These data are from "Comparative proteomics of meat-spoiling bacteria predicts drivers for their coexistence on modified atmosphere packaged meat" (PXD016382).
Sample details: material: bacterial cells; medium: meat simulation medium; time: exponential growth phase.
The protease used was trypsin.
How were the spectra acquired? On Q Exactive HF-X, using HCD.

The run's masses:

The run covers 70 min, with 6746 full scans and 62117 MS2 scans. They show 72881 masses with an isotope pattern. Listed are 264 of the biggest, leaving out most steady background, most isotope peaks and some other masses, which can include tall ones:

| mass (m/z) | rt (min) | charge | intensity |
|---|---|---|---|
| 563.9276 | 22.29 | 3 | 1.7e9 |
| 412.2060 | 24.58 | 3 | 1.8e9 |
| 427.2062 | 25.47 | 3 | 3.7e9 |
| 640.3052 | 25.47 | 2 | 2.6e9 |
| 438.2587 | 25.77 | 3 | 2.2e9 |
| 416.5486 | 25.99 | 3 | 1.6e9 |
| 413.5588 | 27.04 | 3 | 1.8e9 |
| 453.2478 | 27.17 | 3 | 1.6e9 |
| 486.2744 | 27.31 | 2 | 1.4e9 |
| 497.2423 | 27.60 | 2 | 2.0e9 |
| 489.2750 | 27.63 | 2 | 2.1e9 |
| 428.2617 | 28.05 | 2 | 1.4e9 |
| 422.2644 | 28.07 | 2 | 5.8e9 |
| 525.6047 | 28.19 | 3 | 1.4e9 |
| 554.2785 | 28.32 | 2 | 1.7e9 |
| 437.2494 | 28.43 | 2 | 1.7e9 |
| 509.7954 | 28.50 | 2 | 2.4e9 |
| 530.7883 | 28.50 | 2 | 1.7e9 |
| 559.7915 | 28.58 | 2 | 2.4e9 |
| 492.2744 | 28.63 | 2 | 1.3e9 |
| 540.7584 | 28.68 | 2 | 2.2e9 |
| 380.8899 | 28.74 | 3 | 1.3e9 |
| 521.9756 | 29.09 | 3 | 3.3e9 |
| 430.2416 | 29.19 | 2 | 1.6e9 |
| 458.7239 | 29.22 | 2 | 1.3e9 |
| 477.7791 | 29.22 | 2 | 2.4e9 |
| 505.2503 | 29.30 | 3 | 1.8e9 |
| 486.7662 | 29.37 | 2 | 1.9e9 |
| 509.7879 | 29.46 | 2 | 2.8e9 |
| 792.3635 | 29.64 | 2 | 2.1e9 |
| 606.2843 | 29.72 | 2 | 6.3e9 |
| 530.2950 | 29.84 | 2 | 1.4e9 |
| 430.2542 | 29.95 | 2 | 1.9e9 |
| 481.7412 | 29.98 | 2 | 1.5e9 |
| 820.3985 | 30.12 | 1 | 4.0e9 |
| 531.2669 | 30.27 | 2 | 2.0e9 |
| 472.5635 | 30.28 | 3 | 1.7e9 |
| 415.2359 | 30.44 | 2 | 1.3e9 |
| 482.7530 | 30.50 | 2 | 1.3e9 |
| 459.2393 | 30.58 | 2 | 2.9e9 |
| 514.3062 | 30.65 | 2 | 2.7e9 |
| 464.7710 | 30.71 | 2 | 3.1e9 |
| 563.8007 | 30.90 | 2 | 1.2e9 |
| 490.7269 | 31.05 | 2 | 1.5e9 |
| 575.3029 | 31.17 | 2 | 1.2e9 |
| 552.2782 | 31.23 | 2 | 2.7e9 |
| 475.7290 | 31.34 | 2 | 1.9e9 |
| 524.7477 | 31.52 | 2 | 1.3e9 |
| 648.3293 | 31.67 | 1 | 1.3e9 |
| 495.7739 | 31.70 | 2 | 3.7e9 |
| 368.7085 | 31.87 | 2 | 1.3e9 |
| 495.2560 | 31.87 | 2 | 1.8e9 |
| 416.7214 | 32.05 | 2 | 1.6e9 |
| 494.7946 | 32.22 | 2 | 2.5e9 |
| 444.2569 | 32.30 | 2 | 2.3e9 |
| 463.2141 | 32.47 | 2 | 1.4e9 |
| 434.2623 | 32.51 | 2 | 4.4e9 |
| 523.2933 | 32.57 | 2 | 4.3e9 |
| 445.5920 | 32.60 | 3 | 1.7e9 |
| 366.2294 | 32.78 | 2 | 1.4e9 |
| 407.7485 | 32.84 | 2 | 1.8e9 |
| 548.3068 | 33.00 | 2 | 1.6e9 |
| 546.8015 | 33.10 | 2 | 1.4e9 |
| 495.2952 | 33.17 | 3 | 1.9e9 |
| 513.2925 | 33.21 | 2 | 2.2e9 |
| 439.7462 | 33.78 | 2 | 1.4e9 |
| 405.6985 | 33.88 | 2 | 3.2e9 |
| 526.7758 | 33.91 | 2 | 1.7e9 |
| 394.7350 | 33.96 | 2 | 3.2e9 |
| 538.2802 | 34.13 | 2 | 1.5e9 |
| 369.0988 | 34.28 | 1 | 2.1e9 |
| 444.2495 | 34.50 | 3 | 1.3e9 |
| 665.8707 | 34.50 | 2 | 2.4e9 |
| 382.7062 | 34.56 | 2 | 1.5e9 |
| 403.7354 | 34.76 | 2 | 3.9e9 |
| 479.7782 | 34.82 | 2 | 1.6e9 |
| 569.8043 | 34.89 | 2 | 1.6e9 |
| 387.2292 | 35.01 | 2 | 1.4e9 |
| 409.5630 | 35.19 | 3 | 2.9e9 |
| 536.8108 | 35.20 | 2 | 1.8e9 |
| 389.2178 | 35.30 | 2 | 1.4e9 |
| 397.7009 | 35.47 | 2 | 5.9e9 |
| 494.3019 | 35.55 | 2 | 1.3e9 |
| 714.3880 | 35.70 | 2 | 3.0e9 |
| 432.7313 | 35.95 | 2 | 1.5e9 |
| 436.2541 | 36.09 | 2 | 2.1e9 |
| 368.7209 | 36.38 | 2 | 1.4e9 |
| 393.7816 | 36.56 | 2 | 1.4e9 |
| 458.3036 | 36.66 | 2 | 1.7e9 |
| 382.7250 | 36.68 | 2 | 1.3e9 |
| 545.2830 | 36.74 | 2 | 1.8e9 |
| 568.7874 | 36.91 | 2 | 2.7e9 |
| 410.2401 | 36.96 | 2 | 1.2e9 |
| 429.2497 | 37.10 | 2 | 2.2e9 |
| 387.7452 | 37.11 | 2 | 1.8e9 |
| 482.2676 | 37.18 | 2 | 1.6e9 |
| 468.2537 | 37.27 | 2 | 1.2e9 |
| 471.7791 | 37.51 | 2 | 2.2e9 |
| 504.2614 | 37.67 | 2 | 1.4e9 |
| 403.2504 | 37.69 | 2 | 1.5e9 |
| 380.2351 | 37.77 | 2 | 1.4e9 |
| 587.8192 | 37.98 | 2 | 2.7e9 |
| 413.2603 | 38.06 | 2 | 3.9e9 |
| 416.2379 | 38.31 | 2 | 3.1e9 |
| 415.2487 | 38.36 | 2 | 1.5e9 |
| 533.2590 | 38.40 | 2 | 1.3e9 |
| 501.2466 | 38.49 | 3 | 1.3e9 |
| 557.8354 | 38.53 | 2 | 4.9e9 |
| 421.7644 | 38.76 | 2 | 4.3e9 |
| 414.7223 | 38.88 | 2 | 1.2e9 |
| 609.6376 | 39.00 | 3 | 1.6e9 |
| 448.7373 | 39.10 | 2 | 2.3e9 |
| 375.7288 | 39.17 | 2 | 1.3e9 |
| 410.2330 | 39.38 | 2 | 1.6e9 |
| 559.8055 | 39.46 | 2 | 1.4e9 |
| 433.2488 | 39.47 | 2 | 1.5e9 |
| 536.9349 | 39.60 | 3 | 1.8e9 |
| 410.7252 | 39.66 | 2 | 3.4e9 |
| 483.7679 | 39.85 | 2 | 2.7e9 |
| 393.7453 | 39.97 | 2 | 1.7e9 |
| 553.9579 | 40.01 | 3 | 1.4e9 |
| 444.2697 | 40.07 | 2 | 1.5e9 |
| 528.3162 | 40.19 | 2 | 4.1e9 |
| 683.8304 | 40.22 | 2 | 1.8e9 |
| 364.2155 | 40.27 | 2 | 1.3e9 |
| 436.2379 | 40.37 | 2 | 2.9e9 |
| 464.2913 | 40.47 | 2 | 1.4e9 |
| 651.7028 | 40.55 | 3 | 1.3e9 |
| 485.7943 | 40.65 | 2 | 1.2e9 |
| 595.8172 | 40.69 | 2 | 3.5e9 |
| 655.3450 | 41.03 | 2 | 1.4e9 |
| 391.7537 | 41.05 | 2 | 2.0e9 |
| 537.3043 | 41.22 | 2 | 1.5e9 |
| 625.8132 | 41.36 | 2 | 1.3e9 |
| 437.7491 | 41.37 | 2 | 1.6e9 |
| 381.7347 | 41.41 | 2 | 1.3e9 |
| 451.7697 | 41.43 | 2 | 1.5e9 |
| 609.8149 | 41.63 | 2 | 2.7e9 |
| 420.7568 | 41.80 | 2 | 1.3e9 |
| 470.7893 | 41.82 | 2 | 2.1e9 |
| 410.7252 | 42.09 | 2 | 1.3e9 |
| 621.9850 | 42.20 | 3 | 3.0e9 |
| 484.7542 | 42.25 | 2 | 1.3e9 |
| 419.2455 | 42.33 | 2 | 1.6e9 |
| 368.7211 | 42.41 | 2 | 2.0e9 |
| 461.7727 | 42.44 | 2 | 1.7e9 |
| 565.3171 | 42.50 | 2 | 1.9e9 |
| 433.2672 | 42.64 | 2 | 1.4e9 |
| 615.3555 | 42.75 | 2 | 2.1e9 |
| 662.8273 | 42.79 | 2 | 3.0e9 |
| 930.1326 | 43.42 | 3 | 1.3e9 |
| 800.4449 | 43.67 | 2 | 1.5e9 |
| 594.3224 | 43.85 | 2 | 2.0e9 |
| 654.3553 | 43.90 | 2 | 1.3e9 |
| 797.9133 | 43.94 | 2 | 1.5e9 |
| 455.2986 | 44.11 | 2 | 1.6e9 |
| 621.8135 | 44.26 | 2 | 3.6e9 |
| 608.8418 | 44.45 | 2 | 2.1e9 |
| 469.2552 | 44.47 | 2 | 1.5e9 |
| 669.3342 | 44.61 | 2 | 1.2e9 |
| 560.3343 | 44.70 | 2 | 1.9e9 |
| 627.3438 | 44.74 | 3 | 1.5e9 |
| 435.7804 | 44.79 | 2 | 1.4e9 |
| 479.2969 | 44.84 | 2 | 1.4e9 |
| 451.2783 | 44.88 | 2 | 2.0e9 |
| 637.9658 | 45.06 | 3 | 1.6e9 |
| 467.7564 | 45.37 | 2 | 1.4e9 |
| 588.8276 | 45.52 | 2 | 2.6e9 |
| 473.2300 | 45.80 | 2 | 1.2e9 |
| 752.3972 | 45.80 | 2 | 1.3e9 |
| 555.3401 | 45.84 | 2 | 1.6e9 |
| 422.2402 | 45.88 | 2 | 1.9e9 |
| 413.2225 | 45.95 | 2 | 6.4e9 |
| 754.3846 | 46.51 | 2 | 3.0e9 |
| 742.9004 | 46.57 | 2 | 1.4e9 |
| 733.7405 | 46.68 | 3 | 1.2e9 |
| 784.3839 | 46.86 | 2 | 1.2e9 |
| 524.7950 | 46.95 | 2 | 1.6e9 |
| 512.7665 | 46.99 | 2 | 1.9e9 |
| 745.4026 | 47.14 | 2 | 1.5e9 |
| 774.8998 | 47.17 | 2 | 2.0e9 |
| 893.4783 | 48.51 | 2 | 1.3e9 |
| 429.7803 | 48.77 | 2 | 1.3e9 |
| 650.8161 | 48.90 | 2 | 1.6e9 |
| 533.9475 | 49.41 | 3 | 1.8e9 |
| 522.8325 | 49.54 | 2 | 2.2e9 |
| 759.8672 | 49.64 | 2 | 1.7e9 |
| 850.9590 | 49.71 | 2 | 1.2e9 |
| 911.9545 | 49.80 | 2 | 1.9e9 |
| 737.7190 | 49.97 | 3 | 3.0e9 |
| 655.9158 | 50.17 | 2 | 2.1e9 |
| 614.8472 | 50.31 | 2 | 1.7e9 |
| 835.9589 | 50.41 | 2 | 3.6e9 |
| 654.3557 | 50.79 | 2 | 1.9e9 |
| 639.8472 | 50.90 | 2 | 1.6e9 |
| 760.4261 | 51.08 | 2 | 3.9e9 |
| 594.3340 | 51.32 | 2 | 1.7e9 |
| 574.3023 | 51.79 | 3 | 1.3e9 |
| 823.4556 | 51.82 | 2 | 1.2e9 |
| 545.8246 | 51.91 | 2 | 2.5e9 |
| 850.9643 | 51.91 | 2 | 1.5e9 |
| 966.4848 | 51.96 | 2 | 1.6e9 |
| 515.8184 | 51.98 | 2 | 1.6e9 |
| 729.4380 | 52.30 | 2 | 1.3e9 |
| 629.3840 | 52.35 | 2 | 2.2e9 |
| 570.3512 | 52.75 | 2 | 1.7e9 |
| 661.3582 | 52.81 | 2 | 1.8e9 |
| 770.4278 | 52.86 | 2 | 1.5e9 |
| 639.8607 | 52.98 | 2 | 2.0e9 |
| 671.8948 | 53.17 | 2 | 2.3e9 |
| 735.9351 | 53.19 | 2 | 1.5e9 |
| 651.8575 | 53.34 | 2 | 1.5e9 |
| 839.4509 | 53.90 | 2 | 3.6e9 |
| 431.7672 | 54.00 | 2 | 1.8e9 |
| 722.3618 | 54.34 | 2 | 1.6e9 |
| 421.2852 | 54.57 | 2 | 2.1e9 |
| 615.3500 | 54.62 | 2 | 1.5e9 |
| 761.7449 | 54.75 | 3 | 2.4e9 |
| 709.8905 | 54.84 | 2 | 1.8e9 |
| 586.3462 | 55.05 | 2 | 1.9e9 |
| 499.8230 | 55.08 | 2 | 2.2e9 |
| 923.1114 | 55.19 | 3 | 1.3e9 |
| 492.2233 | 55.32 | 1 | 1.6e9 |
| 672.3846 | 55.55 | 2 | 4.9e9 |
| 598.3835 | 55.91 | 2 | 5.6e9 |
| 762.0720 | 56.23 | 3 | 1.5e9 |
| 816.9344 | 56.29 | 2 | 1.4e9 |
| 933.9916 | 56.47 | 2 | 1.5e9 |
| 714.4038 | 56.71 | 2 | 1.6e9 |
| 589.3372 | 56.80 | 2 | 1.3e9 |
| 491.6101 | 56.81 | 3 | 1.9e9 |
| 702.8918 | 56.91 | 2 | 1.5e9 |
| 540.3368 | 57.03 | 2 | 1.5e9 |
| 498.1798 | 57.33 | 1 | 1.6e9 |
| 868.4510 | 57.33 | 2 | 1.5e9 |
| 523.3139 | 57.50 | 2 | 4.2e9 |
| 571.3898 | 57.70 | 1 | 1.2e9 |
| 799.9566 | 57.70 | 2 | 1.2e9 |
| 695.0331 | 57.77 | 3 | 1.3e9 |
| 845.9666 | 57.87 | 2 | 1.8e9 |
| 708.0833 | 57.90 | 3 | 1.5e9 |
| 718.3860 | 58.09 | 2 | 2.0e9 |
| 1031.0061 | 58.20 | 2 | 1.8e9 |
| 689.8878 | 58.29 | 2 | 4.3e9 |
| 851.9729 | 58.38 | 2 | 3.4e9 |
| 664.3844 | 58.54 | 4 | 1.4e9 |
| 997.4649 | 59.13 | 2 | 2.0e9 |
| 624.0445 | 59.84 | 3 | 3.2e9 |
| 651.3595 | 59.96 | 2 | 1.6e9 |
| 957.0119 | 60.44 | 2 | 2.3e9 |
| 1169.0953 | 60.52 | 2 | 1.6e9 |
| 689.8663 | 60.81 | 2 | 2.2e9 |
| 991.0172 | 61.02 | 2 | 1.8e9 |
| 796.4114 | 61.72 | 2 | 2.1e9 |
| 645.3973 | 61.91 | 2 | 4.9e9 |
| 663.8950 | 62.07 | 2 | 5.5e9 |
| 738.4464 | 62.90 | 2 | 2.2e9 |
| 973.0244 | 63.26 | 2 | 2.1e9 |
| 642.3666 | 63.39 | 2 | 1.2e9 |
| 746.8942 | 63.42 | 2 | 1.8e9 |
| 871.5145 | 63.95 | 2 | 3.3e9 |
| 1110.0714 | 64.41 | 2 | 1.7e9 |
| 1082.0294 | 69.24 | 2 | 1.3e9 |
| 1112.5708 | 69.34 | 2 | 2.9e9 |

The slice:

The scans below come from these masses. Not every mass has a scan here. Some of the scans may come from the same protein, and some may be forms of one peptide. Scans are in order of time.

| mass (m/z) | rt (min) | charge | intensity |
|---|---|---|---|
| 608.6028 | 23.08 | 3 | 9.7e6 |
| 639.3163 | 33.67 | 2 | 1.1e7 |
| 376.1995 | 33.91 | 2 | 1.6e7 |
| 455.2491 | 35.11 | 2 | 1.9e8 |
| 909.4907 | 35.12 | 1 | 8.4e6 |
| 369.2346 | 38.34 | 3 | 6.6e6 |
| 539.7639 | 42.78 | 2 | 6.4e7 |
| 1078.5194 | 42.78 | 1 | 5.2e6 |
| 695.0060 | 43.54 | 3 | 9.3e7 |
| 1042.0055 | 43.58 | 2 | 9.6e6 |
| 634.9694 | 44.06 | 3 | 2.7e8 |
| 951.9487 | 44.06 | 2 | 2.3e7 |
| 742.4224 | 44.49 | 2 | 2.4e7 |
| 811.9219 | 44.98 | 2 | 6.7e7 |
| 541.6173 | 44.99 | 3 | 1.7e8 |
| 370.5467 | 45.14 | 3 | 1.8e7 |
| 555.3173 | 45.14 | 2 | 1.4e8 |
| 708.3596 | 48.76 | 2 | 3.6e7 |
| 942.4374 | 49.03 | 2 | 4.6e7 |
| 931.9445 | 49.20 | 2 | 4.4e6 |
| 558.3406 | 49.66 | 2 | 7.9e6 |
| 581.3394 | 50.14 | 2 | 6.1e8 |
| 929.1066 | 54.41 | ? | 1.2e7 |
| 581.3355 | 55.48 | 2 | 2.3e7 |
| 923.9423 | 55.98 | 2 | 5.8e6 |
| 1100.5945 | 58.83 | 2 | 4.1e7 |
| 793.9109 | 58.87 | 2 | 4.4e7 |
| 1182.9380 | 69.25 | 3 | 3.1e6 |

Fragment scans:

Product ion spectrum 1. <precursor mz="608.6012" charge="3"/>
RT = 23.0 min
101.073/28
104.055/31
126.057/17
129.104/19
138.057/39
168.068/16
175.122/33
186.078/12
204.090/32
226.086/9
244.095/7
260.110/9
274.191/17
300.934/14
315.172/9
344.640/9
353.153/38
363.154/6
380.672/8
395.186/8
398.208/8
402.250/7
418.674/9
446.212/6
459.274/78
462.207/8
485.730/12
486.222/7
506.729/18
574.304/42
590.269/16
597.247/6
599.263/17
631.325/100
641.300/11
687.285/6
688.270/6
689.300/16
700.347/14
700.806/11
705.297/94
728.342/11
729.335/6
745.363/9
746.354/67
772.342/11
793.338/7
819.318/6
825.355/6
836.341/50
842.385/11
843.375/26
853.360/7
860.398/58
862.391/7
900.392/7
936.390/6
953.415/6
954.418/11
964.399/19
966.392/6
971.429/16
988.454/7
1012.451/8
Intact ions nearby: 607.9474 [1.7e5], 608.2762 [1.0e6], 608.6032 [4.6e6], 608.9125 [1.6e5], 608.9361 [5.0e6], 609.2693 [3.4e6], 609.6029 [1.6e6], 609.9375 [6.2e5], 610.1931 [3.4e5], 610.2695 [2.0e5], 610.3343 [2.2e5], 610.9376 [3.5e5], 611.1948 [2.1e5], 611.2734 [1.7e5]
Top candidate: no peptide assigned

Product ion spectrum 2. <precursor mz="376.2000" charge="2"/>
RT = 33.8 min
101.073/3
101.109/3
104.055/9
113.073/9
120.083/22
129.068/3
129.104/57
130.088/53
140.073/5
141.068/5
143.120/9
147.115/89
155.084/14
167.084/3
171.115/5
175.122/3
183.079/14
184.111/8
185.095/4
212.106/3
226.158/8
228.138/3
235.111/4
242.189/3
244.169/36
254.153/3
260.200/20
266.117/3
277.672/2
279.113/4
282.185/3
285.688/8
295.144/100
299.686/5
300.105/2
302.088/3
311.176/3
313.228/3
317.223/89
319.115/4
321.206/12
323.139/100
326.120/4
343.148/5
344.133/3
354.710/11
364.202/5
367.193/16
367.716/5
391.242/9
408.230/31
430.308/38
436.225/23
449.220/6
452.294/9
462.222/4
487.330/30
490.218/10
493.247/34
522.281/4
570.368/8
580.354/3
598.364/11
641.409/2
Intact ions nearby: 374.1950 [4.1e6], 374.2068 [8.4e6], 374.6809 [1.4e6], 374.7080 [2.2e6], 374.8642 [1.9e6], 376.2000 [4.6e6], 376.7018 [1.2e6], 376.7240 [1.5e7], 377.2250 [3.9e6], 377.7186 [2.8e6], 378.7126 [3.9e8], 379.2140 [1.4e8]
Top candidate: AGTMIMK (45%)
From: NAD(P)-dependent oxidoreductase (RAK27_11660, A0AAW9JXH1), if the peptide is right
Interpreted peaks: a2 101.07 | immonium M 104.06 | b2 129.07 | y1-NH3 130.09 | y1 147.12 | b3-H2O 212.11 | b4-H2O 343.15 | p-H2O^2 367.19 | y3 391.24 | y4 522.28

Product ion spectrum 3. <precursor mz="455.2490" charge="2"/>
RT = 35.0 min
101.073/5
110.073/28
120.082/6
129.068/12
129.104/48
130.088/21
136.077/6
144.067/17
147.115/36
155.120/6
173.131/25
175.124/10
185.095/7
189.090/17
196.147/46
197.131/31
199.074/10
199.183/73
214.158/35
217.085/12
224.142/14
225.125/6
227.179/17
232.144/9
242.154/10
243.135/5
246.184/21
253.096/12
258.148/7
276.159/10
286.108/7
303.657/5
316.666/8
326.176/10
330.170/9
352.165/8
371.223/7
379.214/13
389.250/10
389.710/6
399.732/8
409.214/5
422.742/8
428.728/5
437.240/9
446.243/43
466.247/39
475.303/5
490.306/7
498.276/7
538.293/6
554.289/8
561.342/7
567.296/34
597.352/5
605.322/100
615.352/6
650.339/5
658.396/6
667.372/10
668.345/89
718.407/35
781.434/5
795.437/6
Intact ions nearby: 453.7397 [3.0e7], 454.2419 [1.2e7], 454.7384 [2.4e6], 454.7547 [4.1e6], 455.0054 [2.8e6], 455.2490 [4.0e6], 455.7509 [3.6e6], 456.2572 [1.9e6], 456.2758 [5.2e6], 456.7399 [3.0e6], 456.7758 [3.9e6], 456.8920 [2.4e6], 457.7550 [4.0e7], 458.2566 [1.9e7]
Top candidate: QITTSFGR (99%)
From: Uncharacterized protein (CKN69_10410, A0A2R8A0H0)
Interpreted peaks: a1 101.07 | immonium F 120.08 | y1 175.12 | a2 214.16 | b2-H2O 224.14 | b2-NH3 225.13 | y2 232.14 | b2 242.15 | b3-NH3 326.18 | y3 379.21 | p-H2O^2 446.24 | y4 466.25 | y5 567.30 | y6-H2O 650.34 | y6 668.35 | y7 781.43

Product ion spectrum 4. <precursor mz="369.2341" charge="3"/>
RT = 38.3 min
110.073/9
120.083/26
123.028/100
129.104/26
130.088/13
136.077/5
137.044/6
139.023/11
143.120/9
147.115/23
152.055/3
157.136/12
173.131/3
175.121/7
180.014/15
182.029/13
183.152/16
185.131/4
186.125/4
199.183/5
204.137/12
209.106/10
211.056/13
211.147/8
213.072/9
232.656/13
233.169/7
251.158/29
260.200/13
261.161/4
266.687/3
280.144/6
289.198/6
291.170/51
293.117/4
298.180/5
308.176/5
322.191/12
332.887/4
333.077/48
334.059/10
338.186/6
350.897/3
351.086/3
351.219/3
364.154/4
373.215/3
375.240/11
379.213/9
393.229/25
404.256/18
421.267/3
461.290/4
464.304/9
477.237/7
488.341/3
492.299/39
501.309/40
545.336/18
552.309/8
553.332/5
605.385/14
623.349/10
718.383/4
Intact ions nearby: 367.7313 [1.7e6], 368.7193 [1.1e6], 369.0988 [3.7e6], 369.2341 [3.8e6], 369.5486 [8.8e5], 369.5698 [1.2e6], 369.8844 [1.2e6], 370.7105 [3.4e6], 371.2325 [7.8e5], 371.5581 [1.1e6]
Top candidate: IAHAVLPISGK (99%)
From: Aquaporin (CKN69_02150, A0A2R8A204)
Interpreted peaks: immonium H 110.07 | y1-H2O 129.10 | y1-NH3 130.09 | y1 147.12 | a2 157.14 | b2 185.13 | y2-H2O 186.13 | y2 204.14 | y5^2 251.16 | int AHA 280.14 | y3 291.17 | int PIS 298.18 | int HAV 308.18 | b3 322.19 | int AHAV 379.21 | b4 393.23 | y4 404.26 | y9^2 461.29 | a5 464.30 | b5 492.30 | y5 501.31 | b6 605.39

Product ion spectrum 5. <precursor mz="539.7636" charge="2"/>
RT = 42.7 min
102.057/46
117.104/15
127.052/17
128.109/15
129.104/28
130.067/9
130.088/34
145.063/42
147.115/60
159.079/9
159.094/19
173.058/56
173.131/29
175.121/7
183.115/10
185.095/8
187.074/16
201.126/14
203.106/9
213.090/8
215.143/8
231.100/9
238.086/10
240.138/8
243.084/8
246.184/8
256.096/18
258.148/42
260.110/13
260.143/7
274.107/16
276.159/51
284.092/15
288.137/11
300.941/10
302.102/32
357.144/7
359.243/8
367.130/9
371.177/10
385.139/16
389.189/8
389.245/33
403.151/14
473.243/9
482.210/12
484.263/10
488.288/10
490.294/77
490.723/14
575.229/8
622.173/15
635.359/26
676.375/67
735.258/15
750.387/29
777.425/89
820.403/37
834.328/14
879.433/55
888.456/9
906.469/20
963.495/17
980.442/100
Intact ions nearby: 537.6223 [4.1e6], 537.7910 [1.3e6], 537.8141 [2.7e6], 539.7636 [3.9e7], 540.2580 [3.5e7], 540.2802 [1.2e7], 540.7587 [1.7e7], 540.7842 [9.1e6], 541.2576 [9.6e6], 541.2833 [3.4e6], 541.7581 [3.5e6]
Top candidate: N[Deamidated]GETWTIEK (99%)
From: Uncharacterized protein (CKN69_10410, A0A2R8A0H0)
Interpreted peaks: immonium E 102.06 | y1-H2O 129.10 | y1-NH3 130.09 | a2 145.06 | y1 147.12 | int GE-CO 159.08 | immonium W 159.09 | b2 173.06 | int GE 187.07 | int ET-CO 203.11 | int ET-H2O 213.09 | int TI 215.14 | int ET 231.10 | y2-H2O 258.15 | int TW-CO 260.14 | a3 274.11 | y2 276.16 | b3-H2O 284.09 | int TW 288.14 | b3 302.10 | int TWT-H2O 371.18 | b4-H2O 385.14 | int TWT 389.19 | y3 389.25 | b4 403.15 | y8-H2O^2 473.24 | y4 490.29 | y5 676.38 | y6 777.43 | y7-H2O 888.46 | y7 906.47 | y8 963.50

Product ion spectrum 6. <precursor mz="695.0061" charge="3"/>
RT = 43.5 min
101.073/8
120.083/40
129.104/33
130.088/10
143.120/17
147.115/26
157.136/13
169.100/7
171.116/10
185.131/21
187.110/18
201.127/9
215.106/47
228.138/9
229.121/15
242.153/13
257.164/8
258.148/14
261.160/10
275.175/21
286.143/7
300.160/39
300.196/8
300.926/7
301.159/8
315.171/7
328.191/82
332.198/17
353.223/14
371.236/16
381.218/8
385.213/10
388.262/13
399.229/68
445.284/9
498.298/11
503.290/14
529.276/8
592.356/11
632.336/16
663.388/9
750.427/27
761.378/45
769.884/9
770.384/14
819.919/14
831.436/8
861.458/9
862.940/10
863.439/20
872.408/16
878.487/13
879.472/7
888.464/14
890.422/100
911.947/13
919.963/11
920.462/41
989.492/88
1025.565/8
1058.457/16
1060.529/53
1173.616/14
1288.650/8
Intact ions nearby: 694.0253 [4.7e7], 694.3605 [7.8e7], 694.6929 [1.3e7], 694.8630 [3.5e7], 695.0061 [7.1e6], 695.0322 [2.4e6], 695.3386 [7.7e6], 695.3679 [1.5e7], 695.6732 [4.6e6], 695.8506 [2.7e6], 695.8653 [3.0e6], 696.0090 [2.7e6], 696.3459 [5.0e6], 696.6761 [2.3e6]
Top candidate: AKDVDGNDNEFQSAFIANK (99%)
From: Uncharacterized protein (CKN69_10410, A0A2R8A0H0)
Interpreted peaks: immonium Q 101.07 | immonium F 120.08 | y1-H2O 129.10 | y1-NH3 130.09 | y1 147.12 | y2 261.16 | b3 315.17 | y3 332.20 | y4 445.28 | y5 592.36 | y6 663.39 | y7 750.43 | y8-NH3 861.46 | y8 878.49 | y9 1025.57 | b10 1058.46
Probably co-isolated: VDLAVEEEDIQK, charge 2, m/z 694.36; its peaks: b2 215.11 | y2 275.18 | b3 328.19 | y3 388.26 | b4 399.23 | b5 498.30 | y4 503.29 | y5 632.34 | y6 761.38 | y7 890.42 | y8 989.49 | y9 1060.53 | y10 1173.62 | y11 1288.65

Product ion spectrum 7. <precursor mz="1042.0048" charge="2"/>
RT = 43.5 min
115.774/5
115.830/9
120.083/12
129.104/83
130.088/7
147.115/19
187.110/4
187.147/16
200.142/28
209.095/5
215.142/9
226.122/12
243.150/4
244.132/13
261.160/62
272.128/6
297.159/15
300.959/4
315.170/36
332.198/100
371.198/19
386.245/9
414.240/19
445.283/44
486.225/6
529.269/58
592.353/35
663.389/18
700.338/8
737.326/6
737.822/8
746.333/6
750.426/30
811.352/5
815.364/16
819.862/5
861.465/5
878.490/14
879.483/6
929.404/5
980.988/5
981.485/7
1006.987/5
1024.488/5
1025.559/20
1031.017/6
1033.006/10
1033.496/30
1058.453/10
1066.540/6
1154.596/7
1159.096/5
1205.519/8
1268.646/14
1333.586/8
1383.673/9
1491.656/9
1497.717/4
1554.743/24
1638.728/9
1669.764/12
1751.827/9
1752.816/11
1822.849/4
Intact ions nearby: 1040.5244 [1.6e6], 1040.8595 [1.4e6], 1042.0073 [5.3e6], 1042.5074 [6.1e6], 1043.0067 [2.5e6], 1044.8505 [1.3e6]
Same neutral mass as scan 6, at another charge and at about the same time. The peaks in common include that scan's y2, y3, y4, y5, y6, y7, y8 and y9.
Top candidate: AKDVDGNDNEFQSAFIANK (99%)
From: Uncharacterized protein (CKN69_10410, A0A2R8A0H0)
Interpreted peaks: immonium F 120.08 | y1-H2O 129.10 | y1-NH3 130.09 | y1 147.12 | b2 200.14 | y2-H2O 243.15 | y2-NH3 244.13 | y2 261.16 | int VDG 272.13 | b3-H2O 297.16 | b3 315.17 | y3 332.20 | a4 386.25 | b4 414.24 | y4 445.28 | b5 529.27 | y5 592.35 | y6 663.39 | b7 700.34 | b14-H2O^2 737.33 | b14-NH3^2 737.82 | b14^2 746.33 | y7 750.43 | b15-NH3^2 811.35 | b8 815.36 | b15^2 819.86 | y8-NH3 861.47 | y8 878.49 | b9 929.40 | y9 1025.56 | p-H2O^2 1033.01 | p-NH3^2 1033.50 | b10 1058.45 | y10 1154.60 | b11 1205.52 | y11 1268.65 | b12 1333.59 | y12 1383.67 | b14 1491.66 | y13 1497.72 | y14 1554.74 | b15 1638.73 | y15 1669.76 | b16 1751.83 | b16 M+1 1752.82 | b17 1822.85

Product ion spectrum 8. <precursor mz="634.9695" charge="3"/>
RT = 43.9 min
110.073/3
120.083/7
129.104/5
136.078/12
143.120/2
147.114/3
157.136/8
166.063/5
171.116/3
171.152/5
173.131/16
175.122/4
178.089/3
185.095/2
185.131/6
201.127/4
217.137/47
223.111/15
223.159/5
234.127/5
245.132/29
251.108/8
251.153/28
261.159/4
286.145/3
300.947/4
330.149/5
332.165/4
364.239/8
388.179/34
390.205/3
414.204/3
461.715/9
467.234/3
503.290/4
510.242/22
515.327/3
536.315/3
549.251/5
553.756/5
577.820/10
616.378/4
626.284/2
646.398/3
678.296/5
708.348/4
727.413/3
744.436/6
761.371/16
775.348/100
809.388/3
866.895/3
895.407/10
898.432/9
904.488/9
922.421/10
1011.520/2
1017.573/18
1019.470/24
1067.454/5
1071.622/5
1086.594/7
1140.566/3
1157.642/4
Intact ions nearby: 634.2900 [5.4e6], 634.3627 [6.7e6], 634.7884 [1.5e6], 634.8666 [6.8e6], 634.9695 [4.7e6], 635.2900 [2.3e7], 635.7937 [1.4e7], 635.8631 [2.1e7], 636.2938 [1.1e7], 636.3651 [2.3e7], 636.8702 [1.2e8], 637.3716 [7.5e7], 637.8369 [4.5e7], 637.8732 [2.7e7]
Top candidate: IGDSDFQEIHPC[Carbamidomethyl]ESLR (90%)
From: Uncharacterized protein (CKN69_10410, A0A2R8A0H0)
Interpreted peaks: immonium H 110.07 | immonium F 120.08 | a2 143.12 | b2 171.12 | y1 175.12 | b3 286.15 | y11^2 708.35 | y6 761.37 | y13^2 809.39 | y14^2 866.90 | y15^2 895.41 | y7 898.43 | y8 1011.52 | y9 1140.57
Probably co-isolated: IADNIQIIENK, charge 2, m/z 635.86; its peaks: y1 147.11 | b2 185.13 | y2 261.16 | y3 390.21 | b4 414.20 | y4 503.29 | y5 616.38 | y6 744.44 | y9 1086.59

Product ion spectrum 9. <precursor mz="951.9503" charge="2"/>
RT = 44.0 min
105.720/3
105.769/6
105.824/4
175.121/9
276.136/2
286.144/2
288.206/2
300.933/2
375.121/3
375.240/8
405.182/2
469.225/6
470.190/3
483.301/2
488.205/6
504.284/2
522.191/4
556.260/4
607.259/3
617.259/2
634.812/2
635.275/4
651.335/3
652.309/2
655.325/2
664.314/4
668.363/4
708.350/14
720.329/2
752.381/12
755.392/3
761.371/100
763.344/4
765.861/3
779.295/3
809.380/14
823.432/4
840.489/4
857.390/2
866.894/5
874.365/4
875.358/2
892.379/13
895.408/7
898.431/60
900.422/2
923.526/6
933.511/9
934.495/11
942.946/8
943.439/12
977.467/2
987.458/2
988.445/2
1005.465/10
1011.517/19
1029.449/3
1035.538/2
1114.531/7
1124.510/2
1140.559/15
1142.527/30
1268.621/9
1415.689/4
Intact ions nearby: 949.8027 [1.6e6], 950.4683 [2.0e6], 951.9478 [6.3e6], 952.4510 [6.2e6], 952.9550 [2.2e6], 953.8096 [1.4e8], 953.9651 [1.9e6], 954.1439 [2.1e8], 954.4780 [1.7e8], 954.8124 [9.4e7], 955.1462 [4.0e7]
Same neutral mass as scan 8, at another charge and at about the same time. Recurring here: scan 8's y6, y7, y8, y9, y11^2, y13^2, y14^2 and y15^2.
Top candidate: IGDSDFQEIHPC[Carbamidomethyl]ESLR (99%)
From: Uncharacterized protein (CKN69_10410, A0A2R8A0H0)
Interpreted peaks: y1 175.12 | int FQ 276.14 | b3 286.14 | y2 288.21 | int GDSD 375.12 | y3 375.24 | int FQE 405.18 | b5-H2O 470.19 | b5 488.21 | y4 504.28 | b6-H2O 617.26 | y10^2 634.81 | b6 635.28 | y5 664.31 | y11^2 708.35 | y6 761.37 | y12^2 765.86 | y13^2 809.38 | y14^2 866.89 | b8-H2O 874.37 | b8-NH3 875.36 | b8 892.38 | y15^2 895.41 | y7 898.43 | p-H2O^2 942.95 | p-NH3^2 943.44 | a9 977.47 | b9-H2O 987.46 | b9-NH3 988.45 | b9 1005.47 | y8 1011.52 | a10 1114.53 | b10-H2O 1124.51 | y9 1140.56 | b10 1142.53 | y10 1268.62 | y11 1415.69

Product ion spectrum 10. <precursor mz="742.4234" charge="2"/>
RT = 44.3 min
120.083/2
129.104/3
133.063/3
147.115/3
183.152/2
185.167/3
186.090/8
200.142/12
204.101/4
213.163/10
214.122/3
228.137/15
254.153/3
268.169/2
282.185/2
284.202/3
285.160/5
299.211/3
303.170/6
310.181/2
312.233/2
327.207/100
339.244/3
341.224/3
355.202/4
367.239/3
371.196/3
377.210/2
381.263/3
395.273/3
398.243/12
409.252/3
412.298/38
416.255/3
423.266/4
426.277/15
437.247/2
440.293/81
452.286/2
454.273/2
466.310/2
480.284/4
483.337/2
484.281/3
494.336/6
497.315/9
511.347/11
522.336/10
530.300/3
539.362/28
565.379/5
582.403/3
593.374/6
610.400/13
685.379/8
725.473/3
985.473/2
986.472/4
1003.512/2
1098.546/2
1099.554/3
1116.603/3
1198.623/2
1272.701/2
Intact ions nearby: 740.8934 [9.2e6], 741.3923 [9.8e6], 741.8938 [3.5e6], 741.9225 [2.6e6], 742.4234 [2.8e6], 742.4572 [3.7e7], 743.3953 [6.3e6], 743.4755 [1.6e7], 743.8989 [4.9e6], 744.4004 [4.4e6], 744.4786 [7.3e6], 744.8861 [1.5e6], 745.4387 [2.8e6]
Top candidate: LPGVIQQQIETEK via the M+1 peak (70%)
From: Uncharacterized protein (CKN69_01560, A0A7Z8D0K8), if the peptide is right
Interpreted peaks: y1-H2O 129.10 | y1 147.12 | a2 183.15 | b3 268.17 | a4 339.24 | b4 367.24 | y3 377.21 | y12^2 685.38 | y8 1003.51 | y9 1116.60 | y11 1272.70

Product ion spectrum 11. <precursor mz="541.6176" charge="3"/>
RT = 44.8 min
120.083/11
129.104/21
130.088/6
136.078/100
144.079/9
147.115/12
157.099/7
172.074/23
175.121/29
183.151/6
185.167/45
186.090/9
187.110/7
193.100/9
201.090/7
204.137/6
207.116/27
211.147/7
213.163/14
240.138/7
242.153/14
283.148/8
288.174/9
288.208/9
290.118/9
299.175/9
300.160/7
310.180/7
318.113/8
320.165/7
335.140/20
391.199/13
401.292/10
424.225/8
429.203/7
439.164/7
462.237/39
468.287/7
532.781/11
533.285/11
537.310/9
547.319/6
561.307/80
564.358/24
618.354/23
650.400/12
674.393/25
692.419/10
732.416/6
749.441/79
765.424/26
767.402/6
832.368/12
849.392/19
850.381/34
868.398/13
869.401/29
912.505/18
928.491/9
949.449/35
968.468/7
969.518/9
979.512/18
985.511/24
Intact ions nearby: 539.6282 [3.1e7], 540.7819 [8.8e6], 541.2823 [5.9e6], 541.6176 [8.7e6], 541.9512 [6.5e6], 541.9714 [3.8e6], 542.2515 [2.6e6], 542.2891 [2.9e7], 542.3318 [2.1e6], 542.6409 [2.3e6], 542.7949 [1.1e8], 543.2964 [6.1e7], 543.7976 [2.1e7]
Top candidate: DADHPLSNVIVATDR (99%)
From: Uncharacterized protein (CKN69_10410, A0A2R8A0H0)
Interpreted peaks: y1 175.12 | y3 391.20 | b4 439.16 | y4 462.24 | y5 561.31 | y6 674.39 | b8-H2O 832.37 | b8 850.38 | b9 949.45
Probably co-isolated: NGYGQYLLR, charge 2, m/z 542.29; its peaks: b2 172.07 | y2 288.21 | b3 335.14 | y3 401.29 | y4 564.36 | y5 692.42 | y6 749.44 | y7 912.51

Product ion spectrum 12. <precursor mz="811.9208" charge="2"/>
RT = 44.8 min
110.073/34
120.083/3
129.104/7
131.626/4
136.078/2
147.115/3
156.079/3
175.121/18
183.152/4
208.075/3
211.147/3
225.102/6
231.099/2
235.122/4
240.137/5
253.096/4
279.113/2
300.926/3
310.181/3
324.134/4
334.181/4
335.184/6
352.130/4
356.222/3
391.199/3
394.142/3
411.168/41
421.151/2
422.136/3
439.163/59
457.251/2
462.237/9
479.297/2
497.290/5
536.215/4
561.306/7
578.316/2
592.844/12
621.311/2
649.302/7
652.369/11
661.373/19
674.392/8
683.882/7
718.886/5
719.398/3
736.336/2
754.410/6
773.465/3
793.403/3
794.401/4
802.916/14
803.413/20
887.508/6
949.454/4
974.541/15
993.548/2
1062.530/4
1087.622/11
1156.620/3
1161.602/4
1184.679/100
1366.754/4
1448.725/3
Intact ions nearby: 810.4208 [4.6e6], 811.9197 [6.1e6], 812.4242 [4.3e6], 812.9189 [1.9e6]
The same neutral mass as scan 11, at another charge and at about the same time. Recurring here: scan 11's b4, b9, y1, y3, y4, y5 and y6.
Top candidate: DADHPLSNVIVATDR (99%)
From: Uncharacterized protein (CKN69_10410, A0A2R8A0H0)
Interpreted peaks: immonium H 110.07 | y1 175.12 | int PL-CO 183.15 | int PL 211.15 | int DH-CO 225.10 | int HP 235.12 | int DH 253.10 | int ADH 324.13 | y3 391.20 | a4 411.17 | b4-H2O 421.15 | b4 439.16 | y4 462.24 | b5 536.22 | y5 561.31 | y11^2 592.84 | a6 621.31 | b6 649.30 | y12-H2O^2 652.37 | y12^2 661.37 | y6 674.39 | y13^2 718.89 | b7 736.34 | y14^2 754.41 | y7 773.47 | p-H2O^2 802.92 | p-NH3^2 803.41 | y8 887.51 | b9 949.45 | y9 974.54 | b10 1062.53 | y10 1087.62 | b11 1161.60 | y11 1184.68 | b14 1448.73

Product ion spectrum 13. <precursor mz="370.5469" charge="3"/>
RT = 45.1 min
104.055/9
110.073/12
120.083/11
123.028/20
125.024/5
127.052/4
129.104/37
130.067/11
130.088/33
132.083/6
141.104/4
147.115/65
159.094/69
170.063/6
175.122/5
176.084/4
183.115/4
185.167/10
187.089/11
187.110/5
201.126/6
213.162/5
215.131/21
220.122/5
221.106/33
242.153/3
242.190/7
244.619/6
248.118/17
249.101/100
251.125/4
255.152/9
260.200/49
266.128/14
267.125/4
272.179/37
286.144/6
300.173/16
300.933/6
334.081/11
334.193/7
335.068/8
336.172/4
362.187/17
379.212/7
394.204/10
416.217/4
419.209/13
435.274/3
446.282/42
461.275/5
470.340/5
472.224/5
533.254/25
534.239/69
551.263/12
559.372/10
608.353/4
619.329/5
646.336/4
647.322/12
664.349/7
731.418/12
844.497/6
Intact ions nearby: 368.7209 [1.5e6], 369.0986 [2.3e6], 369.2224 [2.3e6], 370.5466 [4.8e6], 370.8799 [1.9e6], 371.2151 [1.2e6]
Top candidate: QHIGDLWIK (99%)
From: Uncharacterized protein (CKN69_10410, A0A2R8A0H0)
Interpreted peaks: immonium H 110.07 | y1-H2O 129.10 | y1-NH3 130.09 | y1 147.12 | immonium W 159.09 | y3-NH3^2 215.13 | y2-H2O 242.19 | b2-H2O 248.12 | b2-NH3 249.10 | y2 260.20 | b2 266.13 | int LW-CO 272.18 | int IGD 286.14 | int LW 300.17 | b3-NH3 362.19 | b3 379.21 | b4-NH3 419.21 | y3 446.28 | int GDLW 472.22 | b5-H2O 533.25 | b5-NH3 534.24 | b5 551.26 | y4 559.37 | b6-H2O 646.34 | b6-NH3 647.32 | b6 664.35 | y6 731.42 | y7 844.50

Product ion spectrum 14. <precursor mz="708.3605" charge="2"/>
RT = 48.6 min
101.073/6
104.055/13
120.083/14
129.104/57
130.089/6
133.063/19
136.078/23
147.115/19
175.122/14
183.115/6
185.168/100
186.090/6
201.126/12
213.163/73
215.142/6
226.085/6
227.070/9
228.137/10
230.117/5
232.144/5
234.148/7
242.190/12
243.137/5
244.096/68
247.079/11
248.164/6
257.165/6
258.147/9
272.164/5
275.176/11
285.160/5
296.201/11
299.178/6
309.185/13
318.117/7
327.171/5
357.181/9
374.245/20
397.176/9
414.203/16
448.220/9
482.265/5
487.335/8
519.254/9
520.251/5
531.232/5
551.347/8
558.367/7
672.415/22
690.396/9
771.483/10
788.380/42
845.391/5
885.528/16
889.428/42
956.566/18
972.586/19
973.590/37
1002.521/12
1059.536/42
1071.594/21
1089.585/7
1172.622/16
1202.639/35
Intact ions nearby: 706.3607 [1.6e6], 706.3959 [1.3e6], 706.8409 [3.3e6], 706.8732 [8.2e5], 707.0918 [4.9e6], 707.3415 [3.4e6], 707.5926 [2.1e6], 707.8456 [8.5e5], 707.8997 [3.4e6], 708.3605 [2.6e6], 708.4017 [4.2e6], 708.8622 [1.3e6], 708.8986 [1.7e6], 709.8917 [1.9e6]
Top candidate: DQLGITPQSWDR (99%)
From: Uncharacterized protein (CKN69_01560, A0A7Z8D0K8)
Interpreted peaks: immonium Q 101.07 | y1 175.12 | b2-H2O 226.09 | b2-NH3 227.07 | b2 244.10 | int GIT 272.16 | int QLG 299.18 | int TPQ 327.17 | b3 357.18 | b4-NH3 397.18 | b4 414.20 | y6 788.38 | y7 889.43 | y8 1002.52 | y9 1059.54 | y10 1172.62
Probably co-isolated: LVMDANVNAIVQK, charge 2, m/z 707.90; its peaks: y1 147.12 | b2 213.16 | y2 275.18 | y3 374.25 | y5 558.37 | y6 672.42 | y7 771.48 | y8 885.53 | y9 956.57 | y10 1071.59 | y11 1202.64

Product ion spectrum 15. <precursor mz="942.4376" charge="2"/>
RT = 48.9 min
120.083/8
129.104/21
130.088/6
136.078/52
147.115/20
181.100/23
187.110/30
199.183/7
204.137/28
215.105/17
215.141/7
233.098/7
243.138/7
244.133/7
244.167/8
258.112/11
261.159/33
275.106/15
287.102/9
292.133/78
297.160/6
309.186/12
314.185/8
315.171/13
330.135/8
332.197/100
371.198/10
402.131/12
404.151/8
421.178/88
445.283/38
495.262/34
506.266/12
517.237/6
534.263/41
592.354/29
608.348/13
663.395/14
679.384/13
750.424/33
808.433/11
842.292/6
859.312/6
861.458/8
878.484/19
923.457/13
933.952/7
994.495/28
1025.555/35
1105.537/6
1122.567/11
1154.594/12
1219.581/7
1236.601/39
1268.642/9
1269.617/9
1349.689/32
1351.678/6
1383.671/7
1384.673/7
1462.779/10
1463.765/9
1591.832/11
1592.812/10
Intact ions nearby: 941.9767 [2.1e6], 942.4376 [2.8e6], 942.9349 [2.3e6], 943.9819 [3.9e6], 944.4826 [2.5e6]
Compared with scan 7, the neutral mass is about 199.13 Da lighter. The peaks in common include scan 7's y5, y6, y7, y8, y9, y10, y11 and y12. Moved by the same mass: that scan's b4 to 215.11 (b2 here), b5 to 330.14 (b3 here), b10 to 859.31 (b8 here).
Top candidate: DVDGNDNEFQSAFIANK (99%)
From: Uncharacterized protein (CKN69_10410, A0A2R8A0H0)
Interpreted peaks: immonium F 120.08 | y1-H2O 129.10 | y1-NH3 130.09 | y1 147.12 | a2 187.11 | b2 215.11 | y2-NH3 244.13 | y2 261.16 | int DGN 287.10 | y3-H2O 314.19 | y3-NH3 315.17 | b3 330.14 | y3 332.20 | int DGND 402.13 | y4 445.28 | y5 592.35 | y6 663.40 | y7 750.42 | b8-NH3 842.29 | b8 859.31 | y8-NH3 861.46 | y8 878.48 | y9 1025.56 | y10 1154.59 | y11 1268.64 | y12 1383.67 | y12 M+1 1384.67
Probably co-isolated: YQEIINQADEALYQGK, charge 2, m/z 941.98; its peaks: y2 204.14 | b2 292.13 | b3 421.18 | y4 495.26 | b4 534.26 | y5 608.35 | y6 679.38 | y7 808.43 | y8 923.46 | y9 994.50 | y11 1236.60 | y12 1349.69 | y13 1462.78

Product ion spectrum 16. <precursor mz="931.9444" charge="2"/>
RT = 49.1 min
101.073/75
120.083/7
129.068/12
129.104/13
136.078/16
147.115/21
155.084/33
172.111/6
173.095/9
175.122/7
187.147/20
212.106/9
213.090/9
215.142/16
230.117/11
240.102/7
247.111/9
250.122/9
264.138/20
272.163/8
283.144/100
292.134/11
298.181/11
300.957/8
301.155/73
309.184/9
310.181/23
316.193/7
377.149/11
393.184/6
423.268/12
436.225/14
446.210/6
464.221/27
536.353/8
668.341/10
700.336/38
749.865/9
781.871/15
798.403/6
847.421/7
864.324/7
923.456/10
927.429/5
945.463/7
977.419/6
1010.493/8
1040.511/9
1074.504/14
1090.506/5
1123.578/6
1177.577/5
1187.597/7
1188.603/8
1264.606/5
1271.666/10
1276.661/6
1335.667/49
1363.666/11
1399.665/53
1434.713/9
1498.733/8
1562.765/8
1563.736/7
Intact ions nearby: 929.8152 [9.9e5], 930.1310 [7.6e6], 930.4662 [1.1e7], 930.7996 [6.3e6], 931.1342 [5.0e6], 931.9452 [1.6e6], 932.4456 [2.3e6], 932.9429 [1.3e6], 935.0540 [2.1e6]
Top candidate: ATQYPDIEM[Oxidation]M[Oxidation]DILYK (99%)
From: Uncharacterized protein (CKN69_10410, A0A2R8A0H0)
Interpreted peaks: immonium Q 101.07 | y1-H2O 129.10 | immonium Y 136.08 | y1 147.12 | b2-H2O 155.08 | b2 173.10 | int TQ-H2O 212.11 | int PD 213.09 | int TQ 230.12 | int QY-CO 264.14 | b3-H2O 283.14 | int QY 292.13 | b3 301.16 | y2 310.18 | int TQY 393.18 | y3 423.27 | a4 436.23 | b4-H2O 446.21 | b4 464.22 | y4 536.35 | y11-CH4SO^2 668.34 | y11^2 700.34 | y12^2 781.87 | y7 945.46 | y8 1074.50 | y9 1187.60 | y9 M+1 1188.60 | y11-CH4SO 1335.67 | y11 1399.67 | y12-CH4SO 1498.73

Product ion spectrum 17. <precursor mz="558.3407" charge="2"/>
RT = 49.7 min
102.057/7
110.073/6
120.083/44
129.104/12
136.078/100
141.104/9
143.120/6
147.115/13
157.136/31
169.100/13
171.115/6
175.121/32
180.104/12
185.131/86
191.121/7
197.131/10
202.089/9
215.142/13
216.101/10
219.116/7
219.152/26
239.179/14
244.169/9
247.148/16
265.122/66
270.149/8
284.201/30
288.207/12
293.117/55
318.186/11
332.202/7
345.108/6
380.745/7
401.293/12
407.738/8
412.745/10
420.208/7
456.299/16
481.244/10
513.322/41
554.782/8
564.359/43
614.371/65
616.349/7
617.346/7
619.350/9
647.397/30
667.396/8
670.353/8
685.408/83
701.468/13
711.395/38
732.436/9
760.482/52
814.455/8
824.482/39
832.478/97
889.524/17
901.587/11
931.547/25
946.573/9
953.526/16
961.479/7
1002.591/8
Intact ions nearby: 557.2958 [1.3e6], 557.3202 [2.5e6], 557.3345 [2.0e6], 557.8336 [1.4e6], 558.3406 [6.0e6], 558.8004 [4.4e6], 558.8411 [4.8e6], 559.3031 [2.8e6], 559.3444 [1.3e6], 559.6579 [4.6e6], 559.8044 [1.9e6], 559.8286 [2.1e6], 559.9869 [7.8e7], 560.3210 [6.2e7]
Top candidate: LAVFATGPAIR (99%)
From: Aquaporin (CKN69_02150, A0A2R8A204)
Interpreted peaks: immonium F 120.08 | int PA-CO 141.10 | int AV-CO 143.12 | a2 157.14 | int PA 169.10 | int AV 171.12 | y1 175.12 | b2 185.13 | int FA-CO 191.12 | int FA 219.12 | int VF-CO 219.15 | int VF 247.15 | b3 284.20 | y2 288.21 | int AVF 318.19 | y8-H2O^2 407.74 | y4 456.30 | y5 513.32 | y6 614.37 | y7-H2O 667.40 | y7 685.41 | y8 832.48 | y9 931.55 | y10 1002.59

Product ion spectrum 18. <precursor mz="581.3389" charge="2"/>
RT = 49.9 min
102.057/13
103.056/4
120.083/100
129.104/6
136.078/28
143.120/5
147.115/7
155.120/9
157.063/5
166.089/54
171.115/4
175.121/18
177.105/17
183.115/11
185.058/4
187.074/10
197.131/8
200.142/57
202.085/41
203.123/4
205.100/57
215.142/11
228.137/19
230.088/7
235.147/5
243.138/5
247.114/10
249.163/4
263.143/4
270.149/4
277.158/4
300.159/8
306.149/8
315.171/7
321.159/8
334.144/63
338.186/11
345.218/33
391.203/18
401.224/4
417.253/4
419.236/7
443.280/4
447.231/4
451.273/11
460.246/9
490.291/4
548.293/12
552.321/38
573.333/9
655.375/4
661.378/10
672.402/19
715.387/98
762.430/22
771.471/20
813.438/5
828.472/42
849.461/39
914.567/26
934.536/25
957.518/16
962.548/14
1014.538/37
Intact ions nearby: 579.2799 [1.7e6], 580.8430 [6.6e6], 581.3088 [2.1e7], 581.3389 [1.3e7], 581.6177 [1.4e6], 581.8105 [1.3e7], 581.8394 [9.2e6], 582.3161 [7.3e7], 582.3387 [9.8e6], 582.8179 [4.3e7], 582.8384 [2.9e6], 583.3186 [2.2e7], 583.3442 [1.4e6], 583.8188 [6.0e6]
Top candidate: NLYVVIDPTK (99%)
From: Uncharacterized protein (CKN69_10410, A0A2R8A0H0)
Interpreted peaks: y1-H2O 129.10 | immonium Y 136.08 | y1 147.12 | a2 200.14 | b2 228.14 | y3 345.22 | b3 391.20 | y4 460.25 | y5 573.33 | y6-NH3 655.38 | y6 672.40 | y7 771.47 | y8 934.54
Probably co-isolated: FGEIYTIYR, charge 2, m/z 581.31; its peaks: y1 175.12 | b2 205.10 | b3 334.14 | y2 338.19 | b4 447.23 | y3 451.27 | y4 552.32 | y5 715.39 | y6 828.47 | y7 957.52 | y8 1014.54

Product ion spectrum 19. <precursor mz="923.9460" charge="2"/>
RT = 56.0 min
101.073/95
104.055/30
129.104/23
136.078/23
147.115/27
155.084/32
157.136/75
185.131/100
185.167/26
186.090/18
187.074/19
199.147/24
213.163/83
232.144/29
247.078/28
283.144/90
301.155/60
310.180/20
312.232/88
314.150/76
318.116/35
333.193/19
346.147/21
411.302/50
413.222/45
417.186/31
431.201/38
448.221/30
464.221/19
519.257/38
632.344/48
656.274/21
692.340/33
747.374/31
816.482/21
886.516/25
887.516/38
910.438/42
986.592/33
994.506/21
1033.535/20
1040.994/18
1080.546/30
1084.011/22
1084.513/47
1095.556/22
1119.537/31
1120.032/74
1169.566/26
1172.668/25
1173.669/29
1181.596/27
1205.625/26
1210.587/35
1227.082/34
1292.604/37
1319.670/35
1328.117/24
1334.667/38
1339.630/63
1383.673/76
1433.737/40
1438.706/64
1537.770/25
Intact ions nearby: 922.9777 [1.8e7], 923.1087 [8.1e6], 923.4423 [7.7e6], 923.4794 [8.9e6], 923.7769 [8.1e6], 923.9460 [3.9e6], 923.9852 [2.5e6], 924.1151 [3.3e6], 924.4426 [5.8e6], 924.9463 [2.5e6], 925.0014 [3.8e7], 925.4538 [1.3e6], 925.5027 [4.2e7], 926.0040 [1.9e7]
Against scan 16, this peptide measures about 16.00 Da lighter. Recurring here: scan 16's b3, b4, y1 and y2. Moved by the same mass, divided by the ion's charge: that scan's y11 to 1383.67, y11^2 to 692.34.
Top candidate: ATQYPDIEM[Oxidation]MDILYK (50%); ATQYPDIEMM[Oxidation]DILYK (40%)
From: Uncharacterized protein (CKN69_10410, A0A2R8A0H0)
Interpreted peaks for the first candidate: immonium Q 101.07 | immonium M 104.06 | y1-H2O 129.10 | immonium Y 136.08 | y1 147.12 | b2-H2O 155.08 | b3-H2O 283.14 | b3 301.16 | y2 310.18 | b4 464.22 | y11^2 692.34 | y8-CH4SO 994.51 | y11-CH4SO 1319.67 | y11 1383.67
Probably co-isolated: IAMDVASSEFYDKETGLYDLASEGR, charge 3, m/z 923.11; its peaks: b2 185.13 | y2 232.14 | b4 431.20 | y4 448.22 | y5 519.26 | y6 632.34 | y7 747.37 | y8 910.44 | y10 1080.55 | y11 1181.60

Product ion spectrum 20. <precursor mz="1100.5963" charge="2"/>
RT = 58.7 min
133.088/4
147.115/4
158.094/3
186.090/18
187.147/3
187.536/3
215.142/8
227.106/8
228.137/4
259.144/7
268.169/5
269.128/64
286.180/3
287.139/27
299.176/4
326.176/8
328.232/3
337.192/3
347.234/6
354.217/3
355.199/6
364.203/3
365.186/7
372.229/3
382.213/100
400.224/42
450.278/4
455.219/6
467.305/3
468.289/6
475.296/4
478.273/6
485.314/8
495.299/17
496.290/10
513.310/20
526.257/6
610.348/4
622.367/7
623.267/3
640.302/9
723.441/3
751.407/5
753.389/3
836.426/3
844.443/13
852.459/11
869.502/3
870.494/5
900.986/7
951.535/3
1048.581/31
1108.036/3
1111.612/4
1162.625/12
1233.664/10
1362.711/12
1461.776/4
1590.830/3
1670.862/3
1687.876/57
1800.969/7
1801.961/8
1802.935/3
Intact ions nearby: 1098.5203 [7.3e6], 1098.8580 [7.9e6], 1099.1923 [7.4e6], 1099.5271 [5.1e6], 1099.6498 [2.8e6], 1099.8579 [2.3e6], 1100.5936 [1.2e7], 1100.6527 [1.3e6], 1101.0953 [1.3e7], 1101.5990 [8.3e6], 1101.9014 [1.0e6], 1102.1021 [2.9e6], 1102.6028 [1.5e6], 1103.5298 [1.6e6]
Top candidate: NATILPEVEANPVTEFQSIK (99%)
From: Uncharacterized protein (CKN69_01560, A0A7Z8D0K8)
Interpreted peaks: y1 147.12 | a2 158.09 | b2 186.09 | int TI-CO 187.15 | int TI 215.14 | int PE 227.11 | a3 259.14 | int ATI-H2O 268.17 | b3-H2O 269.13 | int ATI 286.18 | b3 287.14 | int PEV 326.18 | y3 347.23 | a4 372.23 | b4-H2O 382.21 | b4 400.22 | int PEVE 455.22 | y4 475.30 | a5 485.31 | b5-H2O 495.30 | b5 513.31 | int PEVEA 526.26 | y5 622.37 | int PEVEAN 640.30 | y6 751.41 | y15^2 844.44 | y7 852.46 | y16^2 900.99 | y8 951.54 | y9 1048.58 | y10 1162.63 | y11 1233.66 | y12 1362.71 | y13 1461.78 | y14 1590.83 | y15-NH3 1670.86 | y15 1687.88 | y16 1800.97 | y16 M+1 1801.96

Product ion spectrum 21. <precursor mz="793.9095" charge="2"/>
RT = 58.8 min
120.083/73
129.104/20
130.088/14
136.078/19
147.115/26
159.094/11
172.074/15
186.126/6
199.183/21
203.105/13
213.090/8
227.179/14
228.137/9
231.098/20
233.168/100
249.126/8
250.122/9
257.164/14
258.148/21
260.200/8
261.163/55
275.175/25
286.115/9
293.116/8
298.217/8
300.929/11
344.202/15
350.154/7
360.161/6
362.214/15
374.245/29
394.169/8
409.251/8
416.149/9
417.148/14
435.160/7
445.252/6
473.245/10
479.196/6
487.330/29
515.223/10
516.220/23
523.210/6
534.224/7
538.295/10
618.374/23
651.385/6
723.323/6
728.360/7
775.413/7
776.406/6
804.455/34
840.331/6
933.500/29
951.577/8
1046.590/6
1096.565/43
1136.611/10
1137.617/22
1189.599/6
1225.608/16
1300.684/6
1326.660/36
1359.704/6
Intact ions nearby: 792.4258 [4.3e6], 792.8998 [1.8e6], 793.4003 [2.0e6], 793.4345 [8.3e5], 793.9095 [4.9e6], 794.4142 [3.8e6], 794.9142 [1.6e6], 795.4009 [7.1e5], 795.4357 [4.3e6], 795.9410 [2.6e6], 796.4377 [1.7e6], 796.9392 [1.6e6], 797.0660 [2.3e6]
Top candidate: LFTEYEWMLVQK (99%)
From: Uncharacterized protein (CKN69_01560, A0A7Z8D0K8)
Interpreted peaks: immonium F 120.08 | y1-H2O 129.10 | y1-NH3 130.09 | immonium Y 136.08 | y1 147.12 | immonium W 159.09 | int VQ 228.14 | a2 233.17 | int FT 249.13 | y2-H2O 257.16 | y2-NH3 258.15 | b2 261.16 | y2 275.18 | int EY 293.12 | b3-H2O 344.20 | b3 362.21 | y3 374.25 | int TEY 394.17 | b4-H2O 473.25 | int YEW 479.20 | y4 487.33 | int TEYE 523.21 | y5 618.37 | y11-H2O^2 728.36 | y6 804.46 | y7 933.50 | y8 1096.57 | y9 1225.61 | y10 1326.66

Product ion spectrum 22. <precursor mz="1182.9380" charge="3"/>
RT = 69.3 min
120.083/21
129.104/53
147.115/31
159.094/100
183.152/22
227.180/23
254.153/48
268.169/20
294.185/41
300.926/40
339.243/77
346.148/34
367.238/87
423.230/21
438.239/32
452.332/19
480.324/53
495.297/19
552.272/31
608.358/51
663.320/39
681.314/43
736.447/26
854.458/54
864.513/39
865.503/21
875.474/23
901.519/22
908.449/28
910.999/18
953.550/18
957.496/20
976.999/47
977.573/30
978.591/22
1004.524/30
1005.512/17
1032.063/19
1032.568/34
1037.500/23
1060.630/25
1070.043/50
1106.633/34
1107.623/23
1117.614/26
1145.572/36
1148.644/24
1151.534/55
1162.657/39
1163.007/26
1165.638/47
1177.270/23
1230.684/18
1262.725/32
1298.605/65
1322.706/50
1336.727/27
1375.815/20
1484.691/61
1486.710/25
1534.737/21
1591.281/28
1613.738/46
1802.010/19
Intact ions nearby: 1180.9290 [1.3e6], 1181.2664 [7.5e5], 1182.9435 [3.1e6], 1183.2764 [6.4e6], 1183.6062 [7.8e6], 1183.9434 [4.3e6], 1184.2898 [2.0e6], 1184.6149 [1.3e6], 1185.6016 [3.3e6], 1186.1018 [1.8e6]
Top candidate: LPGVIQQQIETEKQDLLEWFNENIEEEFK (99%)
From: Uncharacterized protein (CKN69_01560, A0A7Z8D0K8)
Interpreted peaks: immonium F 120.08 | y1-H2O 129.10 | y1 147.12 | immonium W 159.09 | a2 183.15 | int LL 227.18 | int PGV 254.15 | b3 268.17 | y2 294.19 | a4 339.24 | b4 367.24 | y3 423.23 | a5 452.33 | b5 480.32 | int PGVIQ 495.30 | y4 552.27 | y5 681.31 | b7 736.45 | b15^2 854.46 | b8 864.51 | y7 908.45 | b16^2 911.00 | b18^2 1032.06 | b18^2 M+1 1032.57 | y8 1037.50 | b10 1106.63 | y9 1151.53 | p-NH3^3 1177.27 | y10 1298.61 | b12 1336.73 | y11 1484.69 | y12 1613.74

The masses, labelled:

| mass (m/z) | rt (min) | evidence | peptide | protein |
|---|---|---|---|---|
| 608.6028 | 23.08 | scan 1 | unlabelled | - |
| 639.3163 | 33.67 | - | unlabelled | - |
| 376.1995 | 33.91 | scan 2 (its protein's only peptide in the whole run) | AGTMIMK (only a guess) | NAD(P)-dependent oxidoreductase (A0AAW9JXH1), if the peptide is right (rests on one peptide) |
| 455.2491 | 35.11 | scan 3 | QITTSFGR | Uncharacterized protein (A0A2R8A0H0) |
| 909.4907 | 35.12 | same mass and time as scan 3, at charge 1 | QITTSFGR | Uncharacterized protein (A0A2R8A0H0) |
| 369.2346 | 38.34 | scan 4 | IAHAVLPISGK | Aquaporin (A0A2R8A204) |
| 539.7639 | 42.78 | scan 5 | N[Deamidated]GETWTIEK | Uncharacterized protein (A0A2R8A0H0) |
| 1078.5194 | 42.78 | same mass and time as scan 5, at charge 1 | N[Deamidated]GETWTIEK | Uncharacterized protein (A0A2R8A0H0) |
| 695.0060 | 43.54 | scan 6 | AKDVDGNDNEFQSAFIANK | Uncharacterized protein (A0A2R8A0H0) |
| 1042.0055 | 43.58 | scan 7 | AKDVDGNDNEFQSAFIANK | Uncharacterized protein (A0A2R8A0H0) |
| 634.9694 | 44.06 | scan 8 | IGDSDFQEIHPC[Carbamidomethyl]ESLR | Uncharacterized protein (A0A2R8A0H0) |
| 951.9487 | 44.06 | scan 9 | IGDSDFQEIHPC[Carbamidomethyl]ESLR | Uncharacterized protein (A0A2R8A0H0) |
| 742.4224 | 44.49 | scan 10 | LPGVIQQQIETEK via the M+1 peak (uncertain) | Uncharacterized protein (A0A7Z8D0K8), if the peptide is right |
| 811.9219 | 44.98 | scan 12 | DADHPLSNVIVATDR | Uncharacterized protein (A0A2R8A0H0) |
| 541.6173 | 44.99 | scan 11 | DADHPLSNVIVATDR | Uncharacterized protein (A0A2R8A0H0) |
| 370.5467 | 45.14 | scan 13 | QHIGDLWIK | Uncharacterized protein (A0A2R8A0H0) |
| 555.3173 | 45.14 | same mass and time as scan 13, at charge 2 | QHIGDLWIK | Uncharacterized protein (A0A2R8A0H0) |
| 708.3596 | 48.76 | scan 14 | DQLGITPQSWDR | Uncharacterized protein (A0A7Z8D0K8) |
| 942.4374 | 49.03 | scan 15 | DVDGNDNEFQSAFIANK | Uncharacterized protein (A0A2R8A0H0) |
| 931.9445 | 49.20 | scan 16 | ATQYPDIEM[Oxidation]M[Oxidation]DILYK | Uncharacterized protein (A0A2R8A0H0) |
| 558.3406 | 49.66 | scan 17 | LAVFATGPAIR | Aquaporin (A0A2R8A204) |
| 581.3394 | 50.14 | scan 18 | NLYVVIDPTK | Uncharacterized protein (A0A2R8A0H0) |
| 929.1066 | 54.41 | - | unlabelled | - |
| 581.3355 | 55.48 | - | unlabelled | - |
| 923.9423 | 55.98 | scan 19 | ATQYPDIEM[Oxidation]MDILYK (site uncertain) | Uncharacterized protein (A0A2R8A0H0) |
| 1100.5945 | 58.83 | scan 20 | NATILPEVEANPVTEFQSIK | Uncharacterized protein (A0A7Z8D0K8) |
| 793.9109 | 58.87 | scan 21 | LFTEYEWMLVQK | Uncharacterized protein (A0A7Z8D0K8) |
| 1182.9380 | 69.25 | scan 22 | LPGVIQQQIETEKQDLLEWFNENIEEEFK | Uncharacterized protein (A0A7Z8D0K8) |

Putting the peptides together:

- Scans 3, 5, 6, 7, 8, 9, 11, 12, 13, 15, 16, 18 and 19: 9 peptides of Uncharacterized protein (CKN69_10410, A0A2R8A0H0). These scans cover residues 14-55, 83-112 and 119-147 of its 157 residues.
- Scans 4 and 17: 2 peptides of Aquaporin (CKN69_02150, A0A2R8A204). These scans cover residues 118-128 and 194-204 of its 260 residues.
- Scans 14, 20, 21 and 22: 4 peptides of Uncharacterized protein (CKN69_01560, A0A7Z8D0K8). These scans cover residues 26-37, 56-67, 71-90 and 146-174 of its 177 residues. Scan 10 may belong here too.